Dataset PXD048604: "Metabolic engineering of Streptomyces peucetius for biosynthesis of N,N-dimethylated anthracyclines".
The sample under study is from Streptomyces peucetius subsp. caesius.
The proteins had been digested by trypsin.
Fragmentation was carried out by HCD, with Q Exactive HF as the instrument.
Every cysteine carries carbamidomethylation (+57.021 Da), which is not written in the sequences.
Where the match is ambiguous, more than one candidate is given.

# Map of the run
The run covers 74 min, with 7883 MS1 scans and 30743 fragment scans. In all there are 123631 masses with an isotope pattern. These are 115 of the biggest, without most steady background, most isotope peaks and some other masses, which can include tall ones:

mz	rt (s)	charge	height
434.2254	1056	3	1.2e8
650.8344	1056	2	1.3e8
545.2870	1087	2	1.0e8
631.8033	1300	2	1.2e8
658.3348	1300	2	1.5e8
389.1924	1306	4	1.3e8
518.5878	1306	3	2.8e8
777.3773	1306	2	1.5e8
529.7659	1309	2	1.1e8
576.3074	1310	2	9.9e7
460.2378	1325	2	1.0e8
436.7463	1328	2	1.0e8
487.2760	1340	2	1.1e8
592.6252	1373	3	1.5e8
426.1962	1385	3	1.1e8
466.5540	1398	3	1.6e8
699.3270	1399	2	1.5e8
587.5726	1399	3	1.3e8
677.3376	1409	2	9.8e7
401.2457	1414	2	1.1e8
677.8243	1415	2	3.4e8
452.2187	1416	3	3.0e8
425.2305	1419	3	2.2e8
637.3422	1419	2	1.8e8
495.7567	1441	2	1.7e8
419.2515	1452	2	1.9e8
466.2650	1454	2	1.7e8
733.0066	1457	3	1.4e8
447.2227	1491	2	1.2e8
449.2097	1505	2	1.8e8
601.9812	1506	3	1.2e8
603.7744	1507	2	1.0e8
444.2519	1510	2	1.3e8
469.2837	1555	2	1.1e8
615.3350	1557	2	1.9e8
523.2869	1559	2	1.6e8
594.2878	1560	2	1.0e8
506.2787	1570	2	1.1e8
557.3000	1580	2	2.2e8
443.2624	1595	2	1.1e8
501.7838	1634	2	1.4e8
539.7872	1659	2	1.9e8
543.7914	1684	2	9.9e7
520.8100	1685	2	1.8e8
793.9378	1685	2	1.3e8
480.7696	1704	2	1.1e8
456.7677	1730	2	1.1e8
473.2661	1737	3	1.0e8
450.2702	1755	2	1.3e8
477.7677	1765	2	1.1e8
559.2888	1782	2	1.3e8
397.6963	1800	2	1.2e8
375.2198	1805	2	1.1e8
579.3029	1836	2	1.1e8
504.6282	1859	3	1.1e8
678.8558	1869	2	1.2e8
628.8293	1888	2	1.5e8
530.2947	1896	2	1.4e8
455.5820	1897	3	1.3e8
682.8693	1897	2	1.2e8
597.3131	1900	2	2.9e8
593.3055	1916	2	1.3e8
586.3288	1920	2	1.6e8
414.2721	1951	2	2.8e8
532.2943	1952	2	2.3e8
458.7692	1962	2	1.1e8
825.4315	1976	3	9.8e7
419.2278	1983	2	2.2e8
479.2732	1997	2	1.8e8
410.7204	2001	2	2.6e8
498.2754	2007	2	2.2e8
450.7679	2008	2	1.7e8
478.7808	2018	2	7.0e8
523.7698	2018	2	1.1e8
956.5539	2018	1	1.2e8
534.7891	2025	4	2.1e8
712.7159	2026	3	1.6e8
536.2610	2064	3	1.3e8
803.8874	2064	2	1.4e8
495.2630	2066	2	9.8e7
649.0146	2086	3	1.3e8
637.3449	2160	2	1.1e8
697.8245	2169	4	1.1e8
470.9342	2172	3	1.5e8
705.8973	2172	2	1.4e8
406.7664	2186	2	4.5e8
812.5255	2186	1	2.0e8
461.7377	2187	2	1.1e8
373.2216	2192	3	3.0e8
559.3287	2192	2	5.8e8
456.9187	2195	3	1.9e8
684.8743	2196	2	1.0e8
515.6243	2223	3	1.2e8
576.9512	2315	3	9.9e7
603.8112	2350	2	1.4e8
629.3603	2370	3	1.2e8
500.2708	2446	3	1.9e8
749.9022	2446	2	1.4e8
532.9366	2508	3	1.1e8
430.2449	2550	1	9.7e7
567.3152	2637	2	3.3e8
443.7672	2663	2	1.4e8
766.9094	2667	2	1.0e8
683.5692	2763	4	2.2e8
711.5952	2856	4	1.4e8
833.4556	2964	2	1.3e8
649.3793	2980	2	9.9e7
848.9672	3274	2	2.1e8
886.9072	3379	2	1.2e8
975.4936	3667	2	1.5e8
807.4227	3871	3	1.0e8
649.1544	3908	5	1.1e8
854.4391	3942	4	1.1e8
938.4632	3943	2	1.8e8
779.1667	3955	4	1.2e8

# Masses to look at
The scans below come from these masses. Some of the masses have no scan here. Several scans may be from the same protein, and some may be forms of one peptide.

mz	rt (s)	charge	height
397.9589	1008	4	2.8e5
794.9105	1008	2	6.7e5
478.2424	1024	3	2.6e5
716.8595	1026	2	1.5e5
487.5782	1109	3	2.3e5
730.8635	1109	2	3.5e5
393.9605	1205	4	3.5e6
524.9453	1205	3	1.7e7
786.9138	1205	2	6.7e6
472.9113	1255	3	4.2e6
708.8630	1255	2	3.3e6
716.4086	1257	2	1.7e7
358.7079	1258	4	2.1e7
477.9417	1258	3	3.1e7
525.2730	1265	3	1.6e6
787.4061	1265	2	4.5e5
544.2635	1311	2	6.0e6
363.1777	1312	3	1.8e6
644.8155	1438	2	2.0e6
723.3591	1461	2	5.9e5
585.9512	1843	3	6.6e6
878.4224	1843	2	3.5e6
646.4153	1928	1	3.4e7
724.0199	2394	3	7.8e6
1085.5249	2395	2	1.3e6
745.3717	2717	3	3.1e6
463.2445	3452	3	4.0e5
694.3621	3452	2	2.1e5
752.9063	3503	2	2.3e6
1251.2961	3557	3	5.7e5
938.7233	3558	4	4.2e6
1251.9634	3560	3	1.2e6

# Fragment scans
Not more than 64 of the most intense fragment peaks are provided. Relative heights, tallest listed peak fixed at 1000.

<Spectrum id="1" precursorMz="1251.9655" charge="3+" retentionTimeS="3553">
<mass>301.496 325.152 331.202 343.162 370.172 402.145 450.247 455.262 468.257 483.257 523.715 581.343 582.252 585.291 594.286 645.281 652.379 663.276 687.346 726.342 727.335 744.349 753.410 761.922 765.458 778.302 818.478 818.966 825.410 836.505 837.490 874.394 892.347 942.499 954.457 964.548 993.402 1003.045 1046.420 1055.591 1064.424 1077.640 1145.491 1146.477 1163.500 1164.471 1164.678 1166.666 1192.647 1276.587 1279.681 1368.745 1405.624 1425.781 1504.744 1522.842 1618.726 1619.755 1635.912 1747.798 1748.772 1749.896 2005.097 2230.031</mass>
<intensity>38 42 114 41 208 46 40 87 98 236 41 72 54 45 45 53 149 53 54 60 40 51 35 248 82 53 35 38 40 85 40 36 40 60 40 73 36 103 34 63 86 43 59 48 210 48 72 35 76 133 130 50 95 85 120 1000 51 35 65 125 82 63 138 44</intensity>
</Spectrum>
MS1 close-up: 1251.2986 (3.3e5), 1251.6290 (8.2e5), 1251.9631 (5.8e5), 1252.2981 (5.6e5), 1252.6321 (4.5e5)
Candidate peptides:
* SCTAKDDNTAVIEVNEPSANLPGGFSLQALAIHSPK at M+2: very strong, 99%
Peak annotations: y15+ (1522.84) | y15++ (761.92) | PSANL internal (483.26) | b11+ (1163.50) | PSAN internal (370.17) | y6+ (652.38) | y20+ (2005.10) | b12+ (1276.59) | b16+ (1747.80) | y3+ (331.20) | y20++ (1003.05) | y4+ (468.26) | b13+ (1405.62) | b10+ (1064.42) | y8+ (836.51) | y14+ (1425.78) | y7+ (765.46) | y9+ (964.55) | y11+ (1164.68) | y5+ (581.34) | y16+ (1635.91) | b11-H2O+ (1145.49) | b11++ (582.25) | b7+ (778.30) | b6+ (663.28) | b15+ (1618.73) | b14-NH3++ (744.35) | y13+ (1368.75) | b11-NH3+ (1146.48) | b4-H2O+ (402.15) | b21+ (2230.03) | y10+ (1077.64) | EVN-H2O internal (325.15) | b10-H2O++ (523.72) | EVN internal (343.16) | y4-H2O+ (450.25) | b8+ (892.35) | b9+ (993.40) | b16++ (874.39) | y15-NH3++ (753.41) | y16++ (818.48) | b10-H2O+ (1046.42)

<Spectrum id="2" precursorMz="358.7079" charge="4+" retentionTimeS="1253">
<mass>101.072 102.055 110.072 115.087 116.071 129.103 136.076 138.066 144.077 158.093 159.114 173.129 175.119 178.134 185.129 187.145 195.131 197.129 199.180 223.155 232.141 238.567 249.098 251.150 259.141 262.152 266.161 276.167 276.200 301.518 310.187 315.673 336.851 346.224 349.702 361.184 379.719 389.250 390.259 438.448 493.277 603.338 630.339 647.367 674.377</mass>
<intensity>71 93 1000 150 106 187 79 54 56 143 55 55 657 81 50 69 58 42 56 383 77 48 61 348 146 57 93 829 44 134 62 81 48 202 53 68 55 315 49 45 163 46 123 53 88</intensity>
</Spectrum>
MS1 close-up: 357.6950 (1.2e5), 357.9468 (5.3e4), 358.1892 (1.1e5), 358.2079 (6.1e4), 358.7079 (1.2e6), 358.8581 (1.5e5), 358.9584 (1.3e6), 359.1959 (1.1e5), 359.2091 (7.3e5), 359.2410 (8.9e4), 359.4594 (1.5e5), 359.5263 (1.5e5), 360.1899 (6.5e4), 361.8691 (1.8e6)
Candidate peptides:
* HLLEHKPSTLTR: very strong, 99%
Peak annotations: imm H (110.07) | y2+ (276.17) | y1+ (175.12) | a2+ (223.16) | b2+ (251.15) | y3+ (389.25) | b3-H2O+ (346.22) | b4+ (493.28) | y2-NH3+ (259.14) | y1-NH3+ (158.09) | b5+ (630.34) | imm E (102.06) | HK internal (266.16) | y6+ (674.38) | b5++ (315.67) | y3++ (195.13) | b6++ (379.72)

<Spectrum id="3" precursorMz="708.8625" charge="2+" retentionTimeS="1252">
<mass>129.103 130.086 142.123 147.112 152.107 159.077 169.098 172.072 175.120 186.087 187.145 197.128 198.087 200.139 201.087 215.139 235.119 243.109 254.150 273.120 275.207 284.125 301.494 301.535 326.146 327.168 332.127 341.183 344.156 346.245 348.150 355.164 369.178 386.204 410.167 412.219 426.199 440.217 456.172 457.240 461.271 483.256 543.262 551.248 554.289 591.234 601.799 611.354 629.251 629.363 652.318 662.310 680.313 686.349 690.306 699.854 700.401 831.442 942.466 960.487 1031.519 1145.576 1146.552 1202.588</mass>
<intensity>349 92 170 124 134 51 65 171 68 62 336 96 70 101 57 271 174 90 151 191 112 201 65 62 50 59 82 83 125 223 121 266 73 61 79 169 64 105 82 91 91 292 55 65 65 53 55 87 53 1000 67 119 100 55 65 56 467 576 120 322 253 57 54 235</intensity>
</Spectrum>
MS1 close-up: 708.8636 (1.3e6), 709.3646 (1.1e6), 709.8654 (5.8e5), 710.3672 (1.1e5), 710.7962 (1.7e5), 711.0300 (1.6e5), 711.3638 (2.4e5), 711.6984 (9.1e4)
Candidate peptides:
* LTGNAEMAPADAKK: very strong, 99%
Peak annotations: y6+ (629.36) | y8+ (831.44) | y7+ (700.40) | y1-H2O+ (129.10) | a2+ (187.15) | y9+ (960.49) | PADAK internal (483.26) | b2+ (215.14) | APAD internal (355.16) | y10+ (1031.52) | y12+ (1202.59) | y3+ (346.25) | PAD internal (284.13) | TGN internal (273.12) | GN internal (172.07) | b3-H2O+ (254.15) | TGNA internal (344.16) | y1+ (147.11) | y9-H2O+ (942.47) | y2+ (275.21) | b5-NH3+ (440.22) | AK internal (200.14) | b2-H2O+ (197.13) | y1-NH3+ (130.09) | y4+ (461.27) | b5+ (457.24) | GNA internal (243.11) | y6-H2O+ (611.35) | AEM internal (332.13) | b4-NH3+ (369.18) | y13++ (652.32) | AP internal (169.10) | NA internal (186.09) | b4+ (386.20) | y11+ (1145.58) | AE internal (201.09) | precursor-H2O++ (699.85) | y12++ (601.80) | TG internal (159.08)

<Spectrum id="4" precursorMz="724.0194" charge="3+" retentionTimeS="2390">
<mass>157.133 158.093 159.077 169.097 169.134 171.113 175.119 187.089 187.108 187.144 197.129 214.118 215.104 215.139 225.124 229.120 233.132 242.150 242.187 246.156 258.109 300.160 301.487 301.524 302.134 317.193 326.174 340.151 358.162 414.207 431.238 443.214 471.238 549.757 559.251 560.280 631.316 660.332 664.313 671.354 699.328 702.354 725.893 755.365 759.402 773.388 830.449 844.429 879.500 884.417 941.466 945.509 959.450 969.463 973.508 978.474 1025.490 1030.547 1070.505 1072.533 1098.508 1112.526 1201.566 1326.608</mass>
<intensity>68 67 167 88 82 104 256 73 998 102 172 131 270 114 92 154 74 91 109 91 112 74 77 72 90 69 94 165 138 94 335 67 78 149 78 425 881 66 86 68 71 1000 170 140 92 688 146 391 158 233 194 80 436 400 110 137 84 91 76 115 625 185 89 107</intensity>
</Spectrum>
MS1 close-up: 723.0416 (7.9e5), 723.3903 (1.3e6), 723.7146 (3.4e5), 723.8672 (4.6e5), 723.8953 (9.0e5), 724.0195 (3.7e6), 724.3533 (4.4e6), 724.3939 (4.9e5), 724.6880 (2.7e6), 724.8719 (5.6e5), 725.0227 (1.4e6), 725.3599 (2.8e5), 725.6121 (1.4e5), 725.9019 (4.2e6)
Candidate peptides:
* DVSAERDPVEIDAAAAENAAR: very strong, 99%
Peak annotations: y7+ (702.35) | a2+ (187.11) | y6+ (631.32) | y8+ (773.39) | b10+ (1098.51) | y10+ (959.45) | y5+ (560.28) | b9+ (969.46) | y9+ (844.43) | y4+ (431.24) | b2+ (215.10) | y1+ (175.12) | a9+ (941.47) | PV internal (197.13) | SA internal (159.08) | EID-H2O internal (340.15) | VE internal (229.12) | b10++ (549.76) | EID internal (358.16) | y19++ (978.47) | AAA internal (214.12) | y11+ (1072.53) | DAA internal (258.11) | b12+ (1326.61) | y4-NH3+ (414.21) | PVE internal (326.17) | y2+ (246.16) | b3+ (302.13) | y12+ (1201.57) | PV-CO internal (169.13) | a10+ (1070.51) | b13++ (699.33) | y3+ (317.19) | y1-NH3+ (158.09)

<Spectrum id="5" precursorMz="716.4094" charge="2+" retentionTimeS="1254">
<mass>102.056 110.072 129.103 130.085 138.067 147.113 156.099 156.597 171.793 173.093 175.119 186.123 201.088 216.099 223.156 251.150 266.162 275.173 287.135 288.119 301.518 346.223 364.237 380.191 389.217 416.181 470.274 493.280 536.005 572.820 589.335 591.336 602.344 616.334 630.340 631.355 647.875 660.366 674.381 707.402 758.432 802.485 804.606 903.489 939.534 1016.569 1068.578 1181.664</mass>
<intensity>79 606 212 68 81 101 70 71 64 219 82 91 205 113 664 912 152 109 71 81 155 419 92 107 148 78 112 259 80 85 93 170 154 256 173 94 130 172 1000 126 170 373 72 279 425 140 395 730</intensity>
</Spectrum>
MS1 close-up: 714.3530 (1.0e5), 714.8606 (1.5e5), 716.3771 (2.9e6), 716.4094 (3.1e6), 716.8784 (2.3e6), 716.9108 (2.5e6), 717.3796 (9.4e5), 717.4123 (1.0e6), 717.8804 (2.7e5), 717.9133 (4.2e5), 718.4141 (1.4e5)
The same neutral mass as scan 2, at another charge and at about the same time. The peaks in common include that scan's b2+, b4+, b5+, y1+ and y6+.
Candidate peptides:
* HLLEHKPSTLTR: very strong, 99%
Peak annotations: y6+ (674.38) | b2+ (251.15) | y10+ (1181.66) | a2+ (223.16) | imm H (110.07) | y8+ (939.53) | b3-H2O+ (346.22) | y9+ (1068.58) | y7+ (802.49) | b4+ (493.28) | b5+ (630.34) | y10++ (591.34) | b6+ (758.43) | a5+ (602.34) | HK internal (266.16) | y11++ (647.88) | precursor-H2O++ (707.40) | y8++ (470.27) | LEH internal (380.19) | b3+ (364.24) | y1+ (175.12) | imm E (102.06)
Probably mixed in: AESGAIDKATVNAGK/2 at m/z 716.38, with y1+ (147.11) | b2+ (201.09) | y3+ (275.17) | b3+ (288.12) | y4+ (389.22) | b5+ (416.18) | y6+ (589.34) | y7+ (660.37) | y9+ (903.49) | y10+ (1016.57)

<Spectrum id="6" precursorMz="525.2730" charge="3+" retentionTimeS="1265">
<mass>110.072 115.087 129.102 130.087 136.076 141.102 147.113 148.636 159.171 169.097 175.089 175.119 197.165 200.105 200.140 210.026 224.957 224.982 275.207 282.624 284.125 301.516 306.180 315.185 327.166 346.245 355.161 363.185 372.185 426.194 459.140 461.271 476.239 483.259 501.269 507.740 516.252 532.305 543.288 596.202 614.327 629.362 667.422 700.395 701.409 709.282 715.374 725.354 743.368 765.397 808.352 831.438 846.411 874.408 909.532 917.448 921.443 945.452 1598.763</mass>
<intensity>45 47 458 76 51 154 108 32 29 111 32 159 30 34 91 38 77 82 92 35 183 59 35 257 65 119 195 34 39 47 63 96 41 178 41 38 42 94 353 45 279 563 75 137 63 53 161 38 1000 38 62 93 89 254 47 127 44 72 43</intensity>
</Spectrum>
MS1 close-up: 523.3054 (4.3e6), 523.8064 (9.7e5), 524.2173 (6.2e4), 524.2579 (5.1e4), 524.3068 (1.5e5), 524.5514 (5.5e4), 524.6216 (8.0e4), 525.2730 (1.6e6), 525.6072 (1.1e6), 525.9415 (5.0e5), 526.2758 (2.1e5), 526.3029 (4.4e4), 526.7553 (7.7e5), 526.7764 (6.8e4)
Compared with scan 3, this peptide measures about 157.09 Da heavier. Shared peaks include that scan's y1+, y2+, y3+, y4+, y6+, y7+ and y8+. Moved by the same mass: that scan's b4+ to 543.29 (b5+ here), b5+ to 614.33 (b6+ here).
Candidate peptides:
* RLTGN[Deamidated]AEMAPADAKK: very strong, 98%
Peak annotations: b7+ (743.37) | y6+ (629.36) | y1-H2O+ (129.10) | b5+ (543.29) | b6+ (614.33) | y6++ (315.19) | b8+ (874.41) | APAD internal (355.16) | PAD internal (284.13) | PADAK internal (483.26) | a7+ (715.37) | AP-CO internal (141.10) | y7+ (700.40) | a9+ (917.45) | y3+ (346.25) | AP internal (169.10) | y1+ (147.11) | y4+ (461.27) | y5+ (532.31) | y8+ (831.44) | y2+ (275.21) | AK internal (200.14) | a8+ (846.41) | y1-NH3+ (130.09) | b9+ (945.45) | b7++ (372.19) | b7-H2O+ (725.35) | y6-H2O++ (306.18) | b7-H2O++ (363.19)

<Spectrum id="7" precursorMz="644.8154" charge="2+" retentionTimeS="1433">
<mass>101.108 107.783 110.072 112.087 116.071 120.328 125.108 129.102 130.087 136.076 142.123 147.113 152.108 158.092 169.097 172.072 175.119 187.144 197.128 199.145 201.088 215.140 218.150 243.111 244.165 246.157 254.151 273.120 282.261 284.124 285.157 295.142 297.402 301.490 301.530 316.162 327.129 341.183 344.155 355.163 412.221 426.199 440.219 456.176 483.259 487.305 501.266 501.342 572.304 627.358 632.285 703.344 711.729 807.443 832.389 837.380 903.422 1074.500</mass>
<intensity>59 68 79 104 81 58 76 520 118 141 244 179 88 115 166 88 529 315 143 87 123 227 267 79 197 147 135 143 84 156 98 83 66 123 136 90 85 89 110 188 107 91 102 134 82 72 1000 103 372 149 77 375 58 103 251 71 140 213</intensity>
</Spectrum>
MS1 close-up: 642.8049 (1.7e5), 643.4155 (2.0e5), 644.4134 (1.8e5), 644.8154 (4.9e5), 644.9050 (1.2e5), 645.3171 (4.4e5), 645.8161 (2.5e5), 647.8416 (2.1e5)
Against scan 3, this peptide measures about 128.09 Da lighter. Shared peaks include scan 3's b2+ and y1+. Shifted by that mass: scan 3's y3+ to 218.15 (y2+ here), y6+ to 501.27 (y5+ here), y7+ to 572.30 (y6+ here), y8+ to 703.34 (y7+ here), y9+ to 832.39 (y8+ here).
Candidate peptides:
* LTGNAEMAPADAK: very strong, 99%
Peak annotations: y5+ (501.27) | y1-H2O+ (129.10) | y7+ (703.34) | y6+ (572.30) | a2+ (187.14) | y2+ (218.15) | y8+ (832.39) | b2+ (215.14) | y11+ (1074.50) | a3+ (244.17) | APAD internal (355.16) | y1+ (147.11) | AP internal (169.10) | PAD internal (284.12) | TGN internal (273.12) | b2-H2O+ (197.13) | y9+ (903.42) | b3-H2O+ (254.15) | AE internal (201.09) | y1-NH3+ (130.09) | TGNA internal (344.16) | b5-NH3+ (440.22) | GN internal (172.07) | y5-H2O+ (483.26) | GNA internal (243.11) | imm K (101.11)

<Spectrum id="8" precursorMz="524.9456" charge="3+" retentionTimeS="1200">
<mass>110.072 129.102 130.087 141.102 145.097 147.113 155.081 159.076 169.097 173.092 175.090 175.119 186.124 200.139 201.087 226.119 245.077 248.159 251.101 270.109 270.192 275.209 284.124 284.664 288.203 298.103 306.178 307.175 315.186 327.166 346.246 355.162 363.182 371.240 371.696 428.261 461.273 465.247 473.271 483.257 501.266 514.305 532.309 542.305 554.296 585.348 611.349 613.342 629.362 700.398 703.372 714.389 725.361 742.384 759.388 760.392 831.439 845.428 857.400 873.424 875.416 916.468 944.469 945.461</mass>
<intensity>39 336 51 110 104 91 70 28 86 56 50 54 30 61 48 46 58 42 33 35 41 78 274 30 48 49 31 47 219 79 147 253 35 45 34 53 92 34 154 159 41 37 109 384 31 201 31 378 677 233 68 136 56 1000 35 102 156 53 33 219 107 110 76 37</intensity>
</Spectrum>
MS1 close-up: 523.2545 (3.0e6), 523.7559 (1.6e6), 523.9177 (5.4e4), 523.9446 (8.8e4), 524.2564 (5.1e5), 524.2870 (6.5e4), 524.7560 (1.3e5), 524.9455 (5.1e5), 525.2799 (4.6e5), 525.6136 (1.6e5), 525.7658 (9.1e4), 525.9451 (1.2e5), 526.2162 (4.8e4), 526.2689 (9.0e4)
Compared with scan 6, the neutral mass is about 0.98 Da lighter. Recurring here: scan 6's y2+, y3+, y4+, y5+, y6+, y6++, y7+ and y8+. Shifted by that mass, divided by the ion's charge: that scan's b5+ to 542.31, b6+ to 613.34, b7+ to 742.38, b7++ to 371.70, b8+ to 873.42.
Candidate peptides:
* RLTGNAEMAPADAKK: very strong, 99%
Peak annotations: b7+ (742.38) | y6+ (629.36) | b5+ (542.31) | b6+ (613.34) | y1-H2O+ (129.10) | PAD internal (284.12) | APAD internal (355.16) | y7+ (700.40) | b8+ (873.42) | y6++ (315.19) | a6+ (585.35) | PADAK internal (483.26) | y8+ (831.44) | y3+ (346.25) | a7+ (714.39) | AP-CO internal (141.10) | a9+ (916.47) | y5+ (532.31) | y4+ (461.27) | y1+ (147.11) | AP internal (169.10) | y2+ (275.21) | b9+ (944.47) | AK internal (200.14) | AE-CO internal (173.09) | b7-NH3+ (725.36) | a8+ (845.43) | b4+ (428.26) | y1-NH3+ (130.09) | AE internal (201.09) | b6++ (307.18) | b3+ (371.24) | b2+ (270.19) | b7-NH3++ (363.18) | b7++ (371.70) | y6-H2O+ (611.35) | y6-H2O++ (306.18) | b3++ (186.12) | TG internal (159.08)

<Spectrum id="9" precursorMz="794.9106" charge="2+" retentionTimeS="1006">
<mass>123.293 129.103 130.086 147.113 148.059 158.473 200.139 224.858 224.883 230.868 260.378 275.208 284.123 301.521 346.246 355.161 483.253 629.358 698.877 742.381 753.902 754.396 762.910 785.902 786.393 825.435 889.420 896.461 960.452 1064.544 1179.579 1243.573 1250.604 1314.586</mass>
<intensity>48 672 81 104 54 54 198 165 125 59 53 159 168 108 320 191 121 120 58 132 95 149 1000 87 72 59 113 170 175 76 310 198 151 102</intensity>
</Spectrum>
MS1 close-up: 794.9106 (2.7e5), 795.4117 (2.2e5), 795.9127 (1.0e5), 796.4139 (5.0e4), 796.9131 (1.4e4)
Relative to scan 8, this peptide measures about 15.99 Da heavier. The peaks in common include scan 8's b7+, y1+, y2+, y3+ and y6+. Shifted by that mass: scan 8's b8+ to 889.42, b9+ to 960.45.
Candidate peptides:
* RLTGNAEM[Oxidation]APADAKK: strong, 90%
Peak annotations: precursor-CH4SO++ (762.91) | y1-H2O+ (129.10) | y3+ (346.25) | b12-CH4SO+ (1179.58) | b12+ (1243.57) | APAD internal (355.16) | b9+ (960.45) | b9-CH4SO+ (896.46) | PAD internal (284.12) | y2+ (275.21) | b13-CH4SO+ (1250.60) | b7+ (742.38) | PADAK internal (483.25) | y6+ (629.36) | b8+ (889.42) | y1+ (147.11) | b13+ (1314.59) | precursor-H2O++ (785.90) | y1-NH3+ (130.09) | b11-CH4SO+ (1064.54) | precursor-NH3++ (786.39)

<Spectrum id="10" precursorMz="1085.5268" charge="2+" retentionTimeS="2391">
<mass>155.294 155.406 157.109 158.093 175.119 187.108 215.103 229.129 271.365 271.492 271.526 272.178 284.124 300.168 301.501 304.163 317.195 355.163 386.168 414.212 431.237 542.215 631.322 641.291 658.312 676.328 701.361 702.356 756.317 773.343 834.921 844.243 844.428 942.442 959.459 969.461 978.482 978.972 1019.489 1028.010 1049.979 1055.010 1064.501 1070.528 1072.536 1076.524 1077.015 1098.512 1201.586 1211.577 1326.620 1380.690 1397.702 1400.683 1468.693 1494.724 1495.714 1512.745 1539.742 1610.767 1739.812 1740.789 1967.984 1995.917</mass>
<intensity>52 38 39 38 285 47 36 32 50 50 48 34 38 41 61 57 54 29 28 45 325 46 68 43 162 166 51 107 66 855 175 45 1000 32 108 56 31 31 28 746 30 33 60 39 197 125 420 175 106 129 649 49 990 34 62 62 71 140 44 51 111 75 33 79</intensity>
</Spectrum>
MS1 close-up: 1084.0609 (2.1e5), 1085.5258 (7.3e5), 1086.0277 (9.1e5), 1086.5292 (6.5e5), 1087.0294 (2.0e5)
Same neutral mass as scan 4, at another charge and at about the same time. Recurring here: that scan's y4+, y6+, y7+, y9+, y10+, y11+, y12+ and y19++.
Candidate peptides:
* DVSAERDPVEIDAAAAENAAR: very strong, 99%
Peak annotations: y9+ (844.43) | y14+ (1397.70) | b7+ (773.34) | y20++ (1028.01) | b12+ (1326.62) | precursor-NH3++ (1077.02) | y4+ (431.24) | y1+ (175.12) | y11+ (1072.54) | b10+ (1098.51) | y16++ (834.92) | b6+ (658.31) | y15+ (1512.75) | b11+ (1211.58) | precursor-H2O++ (1076.52) | b17+ (1739.81) | y10+ (959.46) | y7+ (702.36) | y12+ (1201.59) | b20+ (1995.92) | y15-NH3+ (1495.71) | y6+ (631.32) | b7-NH3+ (756.32) | y15-H2O+ (1494.72) | b14+ (1468.69) | b9+ (969.46) | y3+ (317.20) | b16+ (1610.77) | y14-NH3+ (1380.69) | a2+ (187.11) | y4-NH3+ (414.21) | b15+ (1539.74) | b6-NH3+ (641.29) | y3-NH3+ (300.17) | y1-H2O+ (157.11) | b3-H2O+ (284.12) | y1-NH3+ (158.09) | b2+ (215.10) | y10-NH3+ (942.44) | y2-NH3+ (229.13) | y19++ (978.48) | b4-H2O+ (355.16) | AAEN internal (386.17) | y20-NH3++ (1019.49)

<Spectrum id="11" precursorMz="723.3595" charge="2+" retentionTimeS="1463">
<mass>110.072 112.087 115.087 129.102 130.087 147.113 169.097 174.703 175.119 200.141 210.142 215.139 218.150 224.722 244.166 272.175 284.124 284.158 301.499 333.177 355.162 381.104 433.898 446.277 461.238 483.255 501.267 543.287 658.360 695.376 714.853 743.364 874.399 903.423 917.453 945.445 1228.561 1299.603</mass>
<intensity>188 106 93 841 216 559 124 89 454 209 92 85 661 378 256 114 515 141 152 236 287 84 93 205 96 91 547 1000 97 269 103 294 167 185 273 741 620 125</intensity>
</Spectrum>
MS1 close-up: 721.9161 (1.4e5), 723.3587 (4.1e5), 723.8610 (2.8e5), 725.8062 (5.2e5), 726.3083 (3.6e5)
Compared with scan 6, this peptide measures about 128.09 Da lighter. Recurring here: scan 6's b5+, b7+, b8+, b9+ and y1+. Shifted by that mass: that scan's y3+ to 218.15 (y2+ here), y4+ to 333.18 (y3+ here), y6+ to 501.27 (y5+ here).
Candidate peptides:
* RLTGN[Deamidated]AEMAPADAK: very strong, 98%
Peak annotations: b5+ (543.29) | y1-H2O+ (129.10) | b9+ (945.45) | y2+ (218.15) | b12+ (1228.56) | y1+ (147.11) | y5+ (501.27) | PAD internal (284.12) | b7+ (743.36) | APAD internal (355.16) | a9+ (917.45) | y3+ (333.18) | y1-NH3+ (130.09) | y2-H2O+ (200.14) | y9+ (903.42) | b8+ (874.40) | b13+ (1299.60) | AP internal (169.10) | imm R-NH3 (112.09) | y5-H2O+ (483.26) | LT internal (215.14)

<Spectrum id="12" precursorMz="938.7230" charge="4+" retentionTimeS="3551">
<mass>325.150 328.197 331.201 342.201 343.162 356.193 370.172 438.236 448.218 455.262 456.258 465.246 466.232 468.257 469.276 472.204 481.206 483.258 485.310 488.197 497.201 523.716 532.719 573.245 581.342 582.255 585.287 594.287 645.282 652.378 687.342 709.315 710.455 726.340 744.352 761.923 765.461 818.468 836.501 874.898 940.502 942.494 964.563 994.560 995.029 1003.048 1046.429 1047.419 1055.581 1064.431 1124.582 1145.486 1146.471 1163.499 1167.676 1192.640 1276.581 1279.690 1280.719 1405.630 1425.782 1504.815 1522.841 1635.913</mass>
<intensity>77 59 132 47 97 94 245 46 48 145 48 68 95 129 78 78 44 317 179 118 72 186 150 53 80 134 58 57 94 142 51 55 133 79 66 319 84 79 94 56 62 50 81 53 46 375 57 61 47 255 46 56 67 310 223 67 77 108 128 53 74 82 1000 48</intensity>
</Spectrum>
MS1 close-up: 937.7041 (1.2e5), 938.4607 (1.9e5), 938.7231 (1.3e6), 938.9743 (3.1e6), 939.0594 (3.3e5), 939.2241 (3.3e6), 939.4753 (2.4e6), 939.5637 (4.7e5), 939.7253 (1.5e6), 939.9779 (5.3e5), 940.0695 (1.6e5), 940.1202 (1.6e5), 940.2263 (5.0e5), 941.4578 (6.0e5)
Candidate peptides:
* SCTAKDDNTAVIEVNEPSANLPGGFSLQALAIHSPK: strong, 90%
Peak annotations: y15+ (1522.84) | y20++ (1003.05) | y15++ (761.92) | PSANL internal (483.26) | b11+ (1163.50) | b10+ (1064.43) | PSAN internal (370.17) | b10-H2O++ (523.72) | b10++ (532.72) | y6+ (652.38) | b11++ (582.26) | y3+ (331.20) | y4+ (468.26) | b9-H2O++ (488.20) | EVN internal (343.16) | y8+ (836.50) | y7+ (765.46) | y15-H2O+ (1504.82) | y9+ (964.56) | y5+ (581.34) | y16++ (818.47) | EVNE internal (472.20) | EVN-H2O internal (325.15) | b12+ (1276.58) | y14+ (1425.78) | b9++ (497.20) | b11-NH3+ (1146.47) | b10-H2O+ (1046.43) | b11-H2O+ (1145.49) | b13+ (1405.63) | b11-H2O++ (573.25) | y16+ (1635.91) | VIE internal (342.20) | y22++ (1124.58)

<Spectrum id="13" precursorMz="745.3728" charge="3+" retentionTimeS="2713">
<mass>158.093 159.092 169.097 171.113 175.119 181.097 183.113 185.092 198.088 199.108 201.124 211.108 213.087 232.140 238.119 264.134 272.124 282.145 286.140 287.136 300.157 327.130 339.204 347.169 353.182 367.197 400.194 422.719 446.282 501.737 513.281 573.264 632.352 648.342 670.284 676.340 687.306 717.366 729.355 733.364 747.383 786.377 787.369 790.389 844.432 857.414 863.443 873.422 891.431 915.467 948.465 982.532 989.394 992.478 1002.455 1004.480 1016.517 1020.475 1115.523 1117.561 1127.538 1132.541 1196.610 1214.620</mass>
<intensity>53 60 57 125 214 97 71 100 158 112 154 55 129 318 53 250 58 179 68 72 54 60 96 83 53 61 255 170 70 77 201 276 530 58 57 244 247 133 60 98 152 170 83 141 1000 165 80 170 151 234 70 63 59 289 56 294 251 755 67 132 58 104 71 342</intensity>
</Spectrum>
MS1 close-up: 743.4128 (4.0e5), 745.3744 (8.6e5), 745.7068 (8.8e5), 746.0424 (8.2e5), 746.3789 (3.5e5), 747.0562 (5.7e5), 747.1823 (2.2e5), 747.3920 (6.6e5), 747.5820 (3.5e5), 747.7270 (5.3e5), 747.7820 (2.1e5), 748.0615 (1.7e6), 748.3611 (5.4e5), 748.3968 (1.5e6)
Candidate peptides:
* RAGDLYGGTEPTTAPDWSLAR: strong, 90%
Peak annotations: y7+ (844.43) | b10+ (1020.48) | y5+ (632.35) | y11+ (1214.62) | a10+ (992.48) | b4+ (400.19) | y9+ (1016.52) | b6+ (676.34) | y8+ (915.47) | y1+ (175.12) | b5+ (513.28) | PTT-H2O internal (282.15) | b9-H2O+ (873.42) | y7++ (422.72) | SL internal (201.12) | y6+ (747.38) | b9+ (891.43) | b8+ (790.39) | y10+ (1117.56) | PD internal (213.09) | PT-CO internal (171.11) | PT internal (199.11) | PD-CO internal (185.09) | b7+ (733.36) | PT-H2O internal (181.10) | a9+ (863.44) | b10-H2O++ (501.74) | y11-H2O+ (1196.61) | SL-H2O internal (183.11) | GDL internal (286.14) | imm W (159.09) | a6+ (648.34) | AP internal (169.10) | b10-H2O+ (1002.46) | PTT internal (300.16) | y1-NH3+ (158.09)

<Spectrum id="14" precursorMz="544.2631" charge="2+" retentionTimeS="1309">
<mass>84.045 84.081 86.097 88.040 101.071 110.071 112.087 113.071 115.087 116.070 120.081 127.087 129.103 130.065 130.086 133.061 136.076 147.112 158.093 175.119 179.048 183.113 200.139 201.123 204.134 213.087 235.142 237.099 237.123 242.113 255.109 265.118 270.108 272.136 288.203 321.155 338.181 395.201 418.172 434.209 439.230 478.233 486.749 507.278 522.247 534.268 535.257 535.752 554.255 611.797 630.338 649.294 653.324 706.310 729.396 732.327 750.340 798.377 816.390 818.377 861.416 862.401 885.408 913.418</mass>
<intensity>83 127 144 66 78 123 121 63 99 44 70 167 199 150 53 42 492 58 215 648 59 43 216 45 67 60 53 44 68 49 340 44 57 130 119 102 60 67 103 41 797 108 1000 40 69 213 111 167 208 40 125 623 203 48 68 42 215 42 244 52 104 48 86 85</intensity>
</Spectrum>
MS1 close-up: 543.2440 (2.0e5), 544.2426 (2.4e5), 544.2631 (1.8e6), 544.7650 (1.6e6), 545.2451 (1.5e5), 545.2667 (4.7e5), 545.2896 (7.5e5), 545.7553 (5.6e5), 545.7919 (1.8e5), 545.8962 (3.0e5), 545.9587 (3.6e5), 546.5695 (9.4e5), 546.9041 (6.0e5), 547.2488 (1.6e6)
Candidate peptides:
* DRYVDTYR: very strong, 99%
Peak annotations: y7++ (486.75) | y3+ (439.23) | y1+ (175.12) | b5+ (649.29) | imm Y (136.08) | b2-NH3+ (255.11) | y6+ (816.39) | b6+ (750.34) | y1-NH3+ (158.09) | b4+ (534.27) | y4+ (554.26) | y5+ (653.32) | precursor-NH3++ (535.75) | b2+ (272.14) | imm R-NH3 (112.09) | precursor-H2O++ (535.26) | y7-NH3++ (478.23) | b3-NH3+ (418.17) | y2-NH3+ (321.16) | TY-CO internal (237.12) | a1+ (88.04) | y2+ (338.18) | TY internal (265.12) | y6-H2O+ (798.38) | b6-H2O+ (732.33)

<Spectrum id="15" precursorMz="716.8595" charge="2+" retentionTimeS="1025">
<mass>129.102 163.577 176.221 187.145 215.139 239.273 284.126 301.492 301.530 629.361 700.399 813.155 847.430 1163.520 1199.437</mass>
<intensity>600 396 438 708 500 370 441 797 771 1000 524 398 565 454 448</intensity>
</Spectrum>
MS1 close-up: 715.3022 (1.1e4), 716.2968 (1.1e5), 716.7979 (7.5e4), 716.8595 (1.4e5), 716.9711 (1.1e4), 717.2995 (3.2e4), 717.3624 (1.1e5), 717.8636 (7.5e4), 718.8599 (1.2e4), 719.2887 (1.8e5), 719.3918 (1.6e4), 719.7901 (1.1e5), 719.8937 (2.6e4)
Relative to scan 3, the neutral mass is about 15.99 Da heavier. Recurring here: that scan's b2+, y6+ and y7+. Shifted by that mass: scan 3's y8+ to 847.43.
Candidate peptides:
* LTGNAEM[Oxidation]APADAKK: strong, 90%
Peak annotations: y6+ (629.36) | a2+ (187.15) | y1-H2O+ (129.10) | y8+ (847.43) | y7+ (700.40) | b2+ (215.14) | PAD internal (284.13)

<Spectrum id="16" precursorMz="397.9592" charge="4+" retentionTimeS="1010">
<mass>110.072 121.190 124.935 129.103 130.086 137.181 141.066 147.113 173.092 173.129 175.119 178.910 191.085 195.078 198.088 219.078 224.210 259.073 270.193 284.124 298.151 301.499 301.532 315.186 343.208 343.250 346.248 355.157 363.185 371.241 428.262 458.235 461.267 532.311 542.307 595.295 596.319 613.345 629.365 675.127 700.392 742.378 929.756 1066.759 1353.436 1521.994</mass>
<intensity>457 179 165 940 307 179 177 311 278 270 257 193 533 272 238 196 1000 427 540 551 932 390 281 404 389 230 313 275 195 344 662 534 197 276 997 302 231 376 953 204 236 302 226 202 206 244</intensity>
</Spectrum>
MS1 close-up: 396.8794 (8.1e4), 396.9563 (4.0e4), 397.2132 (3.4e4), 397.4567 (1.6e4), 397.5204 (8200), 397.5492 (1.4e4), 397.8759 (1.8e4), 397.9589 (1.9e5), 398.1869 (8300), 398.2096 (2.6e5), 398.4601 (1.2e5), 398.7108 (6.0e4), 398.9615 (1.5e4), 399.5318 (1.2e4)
Same neutral mass as scan 9, at another charge and at about the same time. Shared peaks include scan 9's b7+, y1+, y3+ and y6+.
Candidate peptides:
* RLTGNAEM[Oxidation]APADAKK: very strong, 99%
Peak annotations: b5+ (542.31) | y6+ (629.37) | y1-H2O+ (129.10) | b4+ (428.26) | PAD internal (284.12) | b2+ (270.19) | y6++ (315.19) | b6+ (613.35) | b3+ (371.24) | y3+ (346.25) | y1+ (147.11) | y1-NH3+ (130.09) | b7+ (742.38) | y5+ (532.31) | y7+ (700.39) | b6-NH3+ (596.32) | a3+ (343.25) | y4+ (461.27) | b7-NH3++ (363.19)

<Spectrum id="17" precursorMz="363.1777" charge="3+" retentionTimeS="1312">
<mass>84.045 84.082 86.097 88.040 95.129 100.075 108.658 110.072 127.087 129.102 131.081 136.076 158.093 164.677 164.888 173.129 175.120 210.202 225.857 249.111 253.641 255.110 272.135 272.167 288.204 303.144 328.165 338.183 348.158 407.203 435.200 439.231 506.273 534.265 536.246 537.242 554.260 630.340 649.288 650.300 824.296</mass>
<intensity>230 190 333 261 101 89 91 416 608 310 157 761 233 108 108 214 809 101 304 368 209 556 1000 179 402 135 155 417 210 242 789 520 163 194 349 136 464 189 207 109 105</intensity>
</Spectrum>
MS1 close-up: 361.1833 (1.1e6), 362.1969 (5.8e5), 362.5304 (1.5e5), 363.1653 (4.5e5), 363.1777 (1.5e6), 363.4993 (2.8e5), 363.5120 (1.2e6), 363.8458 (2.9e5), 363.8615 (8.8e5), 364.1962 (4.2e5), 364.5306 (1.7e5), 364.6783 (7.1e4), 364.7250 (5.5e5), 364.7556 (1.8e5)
Same neutral mass as scan 14, in a different charge state and at about the same time. Shared peaks include that scan's b2+, b4+, b5+, y1+, y2+, y3+ and y4+.
Candidate peptides:
* DRYVDTYR: very strong, 99%
Peak annotations: b2+ (272.14) | y1+ (175.12) | b3+ (435.20) | imm Y (136.08) | b2-NH3+ (255.11) | y3+ (439.23) | y4+ (554.26) | y2+ (338.18) | y4-H2O+ (536.25) | a1+ (88.04) | a3+ (407.20) | y1-NH3+ (158.09) | b5+ (649.29) | b4+ (534.27) | a4+ (506.27)

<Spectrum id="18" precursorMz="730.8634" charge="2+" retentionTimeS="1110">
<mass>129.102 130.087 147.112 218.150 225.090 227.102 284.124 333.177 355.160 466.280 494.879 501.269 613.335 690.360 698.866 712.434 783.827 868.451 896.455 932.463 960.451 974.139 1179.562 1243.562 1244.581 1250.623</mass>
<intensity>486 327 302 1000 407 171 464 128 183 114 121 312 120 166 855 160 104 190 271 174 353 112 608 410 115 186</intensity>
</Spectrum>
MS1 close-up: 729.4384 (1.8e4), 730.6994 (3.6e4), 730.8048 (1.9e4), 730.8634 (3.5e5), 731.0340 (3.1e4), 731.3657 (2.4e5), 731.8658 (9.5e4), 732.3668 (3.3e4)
Compared with scan 9, the neutral mass is about 128.09 Da lighter. The peaks in common include scan 9's b9+, b12+ and y1+. Shifted by that mass: that scan's y3+ to 218.15 (y2+ here), y6+ to 501.27 (y5+ here).
Candidate peptides:
* RLTGNAEM[Oxidation]APADAK: strong, 90%
Peak annotations: y2+ (218.15) | y1-H2O+ (129.10) | PAD internal (284.12) | b12+ (1243.56) | b9+ (960.45) | y1-NH3+ (130.09) | y5+ (501.27) | y1+ (147.11) | b9-CH4SO+ (896.46) | APAD internal (355.16) | a9+ (932.46) | y3+ (333.18) | b6+ (613.34)

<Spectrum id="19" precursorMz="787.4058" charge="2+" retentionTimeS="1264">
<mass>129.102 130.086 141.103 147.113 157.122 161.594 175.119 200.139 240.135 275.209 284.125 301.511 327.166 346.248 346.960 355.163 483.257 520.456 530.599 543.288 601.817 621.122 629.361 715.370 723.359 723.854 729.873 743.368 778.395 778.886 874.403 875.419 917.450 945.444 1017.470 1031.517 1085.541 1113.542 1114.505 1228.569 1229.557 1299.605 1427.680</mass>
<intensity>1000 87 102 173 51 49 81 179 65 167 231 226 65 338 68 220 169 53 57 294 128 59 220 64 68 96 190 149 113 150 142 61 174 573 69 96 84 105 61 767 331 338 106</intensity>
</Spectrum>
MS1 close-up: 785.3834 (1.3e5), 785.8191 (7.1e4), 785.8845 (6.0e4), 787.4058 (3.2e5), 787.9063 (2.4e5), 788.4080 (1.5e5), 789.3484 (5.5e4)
The same neutral mass as scan 6, at another charge and at about the same time. Recurring here: scan 6's b5+, b7+, b8+, b9+, y1+, y2+, y3+ and y6+.
Candidate peptides:
* RLTGN[Deamidated]AEMAPADAKK: strong, 95%
Peak annotations: y1-H2O+ (129.10) | b12+ (1228.57) | b9+ (945.44) | b13+ (1299.61) | y3+ (346.25) | b5+ (543.29) | PAD internal (284.13) | y6+ (629.36) | APAD internal (355.16) | AK internal (200.14) | a9+ (917.45) | y1+ (147.11) | PADAK internal (483.26) | y2+ (275.21) | precursor-NH3++ (778.89) | b7+ (743.37) | b8+ (874.40) | precursor-H2O++ (778.40) | b14+ (1427.68) | b11+ (1113.54) | y10+ (1031.52) | y1-NH3+ (130.09) | a11+ (1085.54) | APA internal (240.14) | a7+ (715.37)

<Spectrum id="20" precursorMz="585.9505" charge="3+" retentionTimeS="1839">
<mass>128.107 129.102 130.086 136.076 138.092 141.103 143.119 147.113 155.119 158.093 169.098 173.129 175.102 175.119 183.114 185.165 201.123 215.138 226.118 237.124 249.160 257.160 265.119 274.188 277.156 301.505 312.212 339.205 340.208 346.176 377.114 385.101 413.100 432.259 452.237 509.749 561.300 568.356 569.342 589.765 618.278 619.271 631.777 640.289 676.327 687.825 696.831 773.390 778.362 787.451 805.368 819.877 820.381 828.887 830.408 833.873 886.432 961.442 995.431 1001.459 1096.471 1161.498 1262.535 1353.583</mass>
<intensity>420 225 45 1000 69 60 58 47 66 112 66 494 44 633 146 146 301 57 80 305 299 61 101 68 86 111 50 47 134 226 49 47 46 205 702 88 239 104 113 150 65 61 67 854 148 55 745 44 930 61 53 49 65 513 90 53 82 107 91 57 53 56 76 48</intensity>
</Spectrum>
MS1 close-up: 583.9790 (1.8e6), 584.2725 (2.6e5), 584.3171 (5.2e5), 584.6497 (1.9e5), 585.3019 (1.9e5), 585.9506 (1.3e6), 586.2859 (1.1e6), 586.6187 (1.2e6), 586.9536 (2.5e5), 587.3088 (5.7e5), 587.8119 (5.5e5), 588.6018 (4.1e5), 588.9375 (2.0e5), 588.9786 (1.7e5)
Candidate peptides:
* VTYLTCDARDEASVR: very strong, 99%
Peak annotations: imm Y (136.08) | y13++ (778.36) | y11++ (640.29) | y12++ (696.83) | y8++ (452.24) | y1+ (175.12) | y14++ (828.89) | a2+ (173.13) | TY-CO internal (237.12) | b2+ (201.12) | YL-CO internal (249.16) | y5+ (561.30) | b3-H2O+ (346.18) | y4+ (432.26) | y10++ (589.77) | y6+ (676.33) | b2-H2O+ (183.11) | y1-NH3+ (158.09) | TY internal (265.12) | y9++ (509.75) | YL internal (277.16) | y8-NH3+ (886.43) | y11-NH3+ (1262.54) | y2+ (274.19) | y11-NH3++ (631.78) | y14-NH3++ (820.38) | y2-NH3+ (257.16) | LT internal (215.14) | y9-NH3+ (1001.46) | y10-NH3+ (1161.50) | y12-H2O++ (687.83) | y14-H2O++ (819.88) | TCD internal (377.11)

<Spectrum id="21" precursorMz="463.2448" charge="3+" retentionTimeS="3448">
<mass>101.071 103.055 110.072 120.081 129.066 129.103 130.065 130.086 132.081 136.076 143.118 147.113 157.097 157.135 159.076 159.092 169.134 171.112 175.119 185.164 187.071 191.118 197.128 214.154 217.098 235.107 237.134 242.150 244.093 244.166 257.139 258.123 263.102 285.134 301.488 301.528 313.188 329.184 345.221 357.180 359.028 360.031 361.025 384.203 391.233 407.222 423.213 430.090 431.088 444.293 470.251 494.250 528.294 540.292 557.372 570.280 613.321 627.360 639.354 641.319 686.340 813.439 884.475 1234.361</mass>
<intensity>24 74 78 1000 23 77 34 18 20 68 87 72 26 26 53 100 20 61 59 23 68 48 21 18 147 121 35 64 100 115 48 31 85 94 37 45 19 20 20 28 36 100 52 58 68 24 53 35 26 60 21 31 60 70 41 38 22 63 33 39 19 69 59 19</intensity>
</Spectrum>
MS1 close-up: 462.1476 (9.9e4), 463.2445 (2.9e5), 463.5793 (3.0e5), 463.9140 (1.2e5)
Candidate peptides:
* FDAGLAWVHFPK: very strong, 99%
Peak annotations: imm F (120.08) | a2+ (235.11) | y2+ (244.17) | DAG internal (244.09) | imm W (159.09) | HF internal (285.13) | GL-CO internal (143.12) | b2+ (263.10) | imm H (110.07) | y1-H2O+ (129.10) | y1+ (147.11) | y6+ (813.44) | DA internal (187.07) | y3+ (391.23) | AGL internal (242.15) | y5+ (627.36) | GL internal (171.11) | y4+ (528.29) | y7+ (884.48) | VHF internal (384.20) | WVH internal (423.21) | DA-CO internal (159.08) | HF-CO internal (257.14) | WVHF internal (570.28) | VH internal (237.13) | AW internal (258.12) | AWVH internal (494.25) | AG-CO internal (101.07) | y6++ (407.22) | AG internal (129.07) | AGLA internal (313.19) | y1-NH3+ (130.09)

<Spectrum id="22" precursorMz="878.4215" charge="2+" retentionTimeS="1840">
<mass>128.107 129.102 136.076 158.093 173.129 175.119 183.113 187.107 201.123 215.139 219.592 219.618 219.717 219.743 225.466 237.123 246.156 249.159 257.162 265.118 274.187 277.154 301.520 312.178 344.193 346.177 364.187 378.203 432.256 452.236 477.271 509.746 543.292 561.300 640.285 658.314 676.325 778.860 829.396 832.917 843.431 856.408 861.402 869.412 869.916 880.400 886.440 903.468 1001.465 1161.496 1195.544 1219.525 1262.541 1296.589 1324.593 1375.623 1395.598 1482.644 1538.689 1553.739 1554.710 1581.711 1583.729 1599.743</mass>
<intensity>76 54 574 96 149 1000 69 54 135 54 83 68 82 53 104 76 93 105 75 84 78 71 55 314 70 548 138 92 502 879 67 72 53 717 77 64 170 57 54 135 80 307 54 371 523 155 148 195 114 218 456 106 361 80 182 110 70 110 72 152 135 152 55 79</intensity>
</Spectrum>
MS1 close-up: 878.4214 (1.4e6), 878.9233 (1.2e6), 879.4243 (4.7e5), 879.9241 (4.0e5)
The same neutral mass as scan 20, at another charge and at about the same time. The peaks in common include scan 20's y1+, y2+, y4+, y5+, y6+, y8++, y9++ and y11++.
Candidate peptides:
* VTYLTCDARDEASVR: very strong, 99%
Peak annotations: y1+ (175.12) | y8++ (452.24) | y5+ (561.30) | imm Y (136.08) | b3-H2O+ (346.18) | precursor-NH3++ (869.92) | y4+ (432.26) | b10+ (1195.54) | precursor-H2O++ (869.41) | y11-NH3+ (1262.54) | y10-NH3+ (1161.50) | y8+ (903.47) | b11+ (1324.59) | y6+ (676.33) | b14+ (1581.71) | a2+ (173.13) | y8-NH3+ (886.44) | b3+ (364.19) | b2+ (201.12) | y9-NH3+ (1001.47) | y12-NH3+ (1375.62) | b13+ (1482.64) | YL-CO internal (249.16) | y1-NH3+ (158.09) | TYL internal (378.20) | TY internal (265.12) | a11+ (1296.59) | y2+ (274.19) | y11++ (640.29) | TY-CO internal (237.12) | y2-NH3+ (257.16) | y9++ (509.75) | y13-NH3+ (1538.69) | YL internal (277.15) | y3-NH3+ (344.19) | b2-H2O+ (183.11) | b4+ (477.27) | y6-H2O+ (658.31) | SV internal (187.11) | LT internal (215.14) | y5-H2O+ (543.29)

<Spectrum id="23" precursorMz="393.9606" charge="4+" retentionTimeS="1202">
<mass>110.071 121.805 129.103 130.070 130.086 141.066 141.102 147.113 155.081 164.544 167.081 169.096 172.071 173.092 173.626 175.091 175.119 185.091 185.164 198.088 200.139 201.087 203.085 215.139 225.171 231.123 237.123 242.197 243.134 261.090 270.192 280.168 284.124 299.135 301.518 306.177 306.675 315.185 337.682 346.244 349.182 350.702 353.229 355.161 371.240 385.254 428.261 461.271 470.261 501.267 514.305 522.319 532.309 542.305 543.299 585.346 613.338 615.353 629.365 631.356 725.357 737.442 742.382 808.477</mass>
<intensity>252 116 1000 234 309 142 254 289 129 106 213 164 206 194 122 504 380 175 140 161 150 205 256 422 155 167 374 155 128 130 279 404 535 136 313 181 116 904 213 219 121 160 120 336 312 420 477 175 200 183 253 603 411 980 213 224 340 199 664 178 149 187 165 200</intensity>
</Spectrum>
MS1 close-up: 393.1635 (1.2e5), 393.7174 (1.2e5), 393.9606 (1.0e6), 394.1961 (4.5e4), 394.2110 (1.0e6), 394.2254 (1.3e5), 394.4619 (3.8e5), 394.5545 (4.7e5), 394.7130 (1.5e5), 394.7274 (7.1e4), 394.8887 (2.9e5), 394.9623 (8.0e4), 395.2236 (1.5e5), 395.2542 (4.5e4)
The same neutral mass as scan 8, at another charge and at about the same time. The peaks in common include scan 8's b6+, b7+, y1+, y3+, y4+, y5+, y6+ and y6++.
Candidate peptides:
* RLTGNAEMAPADAKK: very strong, 99%
Peak annotations: y1-H2O+ (129.10) | b5+ (542.31) | y6++ (315.19) | y6+ (629.37) | PAD internal (284.12) | b4+ (428.26) | y5+ (532.31) | b6+ (613.34) | APAD internal (355.16) | b3+ (371.24) | y1-NH3+ (130.09) | y1+ (147.11) | b2+ (270.19) | a5+ (514.31) | a6+ (585.35) | y3+ (346.24) | y6-H2O++ (306.18) | y4+ (461.27) | b7+ (742.38) | y7++ (350.70) | a2+ (242.20) | b7-NH3+ (725.36) | y3++ (173.63) | b3-H2O+ (353.23) | y6-NH3++ (306.68)

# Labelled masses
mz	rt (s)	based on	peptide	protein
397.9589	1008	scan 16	RLTGNAEM[Oxidation]APADAKK	rpmI
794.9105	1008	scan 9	RLTGNAEM[Oxidation]APADAKK	rpmI
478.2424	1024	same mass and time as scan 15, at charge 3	LTGNAEM[Oxidation]APADAKK	rpmI
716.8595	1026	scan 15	LTGNAEM[Oxidation]APADAKK	rpmI
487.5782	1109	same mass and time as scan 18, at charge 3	RLTGNAEM[Oxidation]APADAK	rpmI
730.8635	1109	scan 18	RLTGNAEM[Oxidation]APADAK	rpmI
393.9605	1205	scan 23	RLTGNAEMAPADAKK	rpmI
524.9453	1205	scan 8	RLTGNAEMAPADAKK	rpmI
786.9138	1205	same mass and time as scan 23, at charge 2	RLTGNAEMAPADAKK	rpmI
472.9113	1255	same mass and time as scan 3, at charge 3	LTGNAEMAPADAKK	rpmI
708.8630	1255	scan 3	LTGNAEMAPADAKK	rpmI
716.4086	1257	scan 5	HLLEHKPSTLTR	rpmI
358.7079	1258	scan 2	HLLEHKPSTLTR	rpmI
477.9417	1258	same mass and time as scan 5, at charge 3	HLLEHKPSTLTR	rpmI
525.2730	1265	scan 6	RLTGN[Deamidated]AEMAPADAKK	rpmI
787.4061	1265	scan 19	RLTGN[Deamidated]AEMAPADAKK	rpmI
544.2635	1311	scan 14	DRYVDTYR	-
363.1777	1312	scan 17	DRYVDTYR	-
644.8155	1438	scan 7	LTGNAEMAPADAK	rpmI
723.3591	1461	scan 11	RLTGN[Deamidated]AEMAPADAK	rpmI
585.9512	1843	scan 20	VTYLTCDARDEASVR	-
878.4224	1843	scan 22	VTYLTCDARDEASVR	-
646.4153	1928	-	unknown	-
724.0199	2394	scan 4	DVSAERDPVEIDAAAAENAAR	-
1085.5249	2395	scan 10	DVSAERDPVEIDAAAAENAAR	-
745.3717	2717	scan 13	RAGDLYGGTEPTTAPDWSLAR	-
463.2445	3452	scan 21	FDAGLAWVHFPK	-
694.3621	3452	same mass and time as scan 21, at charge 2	FDAGLAWVHFPK	-
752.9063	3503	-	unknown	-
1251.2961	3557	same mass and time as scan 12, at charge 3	SCTAKDDNTAVIEVNEPSANLPGGFSLQALAIHSPK	-
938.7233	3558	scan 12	SCTAKDDNTAVIEVNEPSANLPGGFSLQALAIHSPK	-
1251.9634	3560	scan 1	SCTAKDDNTAVIEVNEPSANLPGGFSLQALAIHSPK at M+2	-

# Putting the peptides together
- Scans 2, 3, 5, 6, 7, 8, 9, 11, 15, 16, 18, 19 and 23: 5 peptides of Large ribosomal subunit protein bL35 (rpmI, A0ABY6I2H5). These scans cover residues 31-57 of its 64 residues.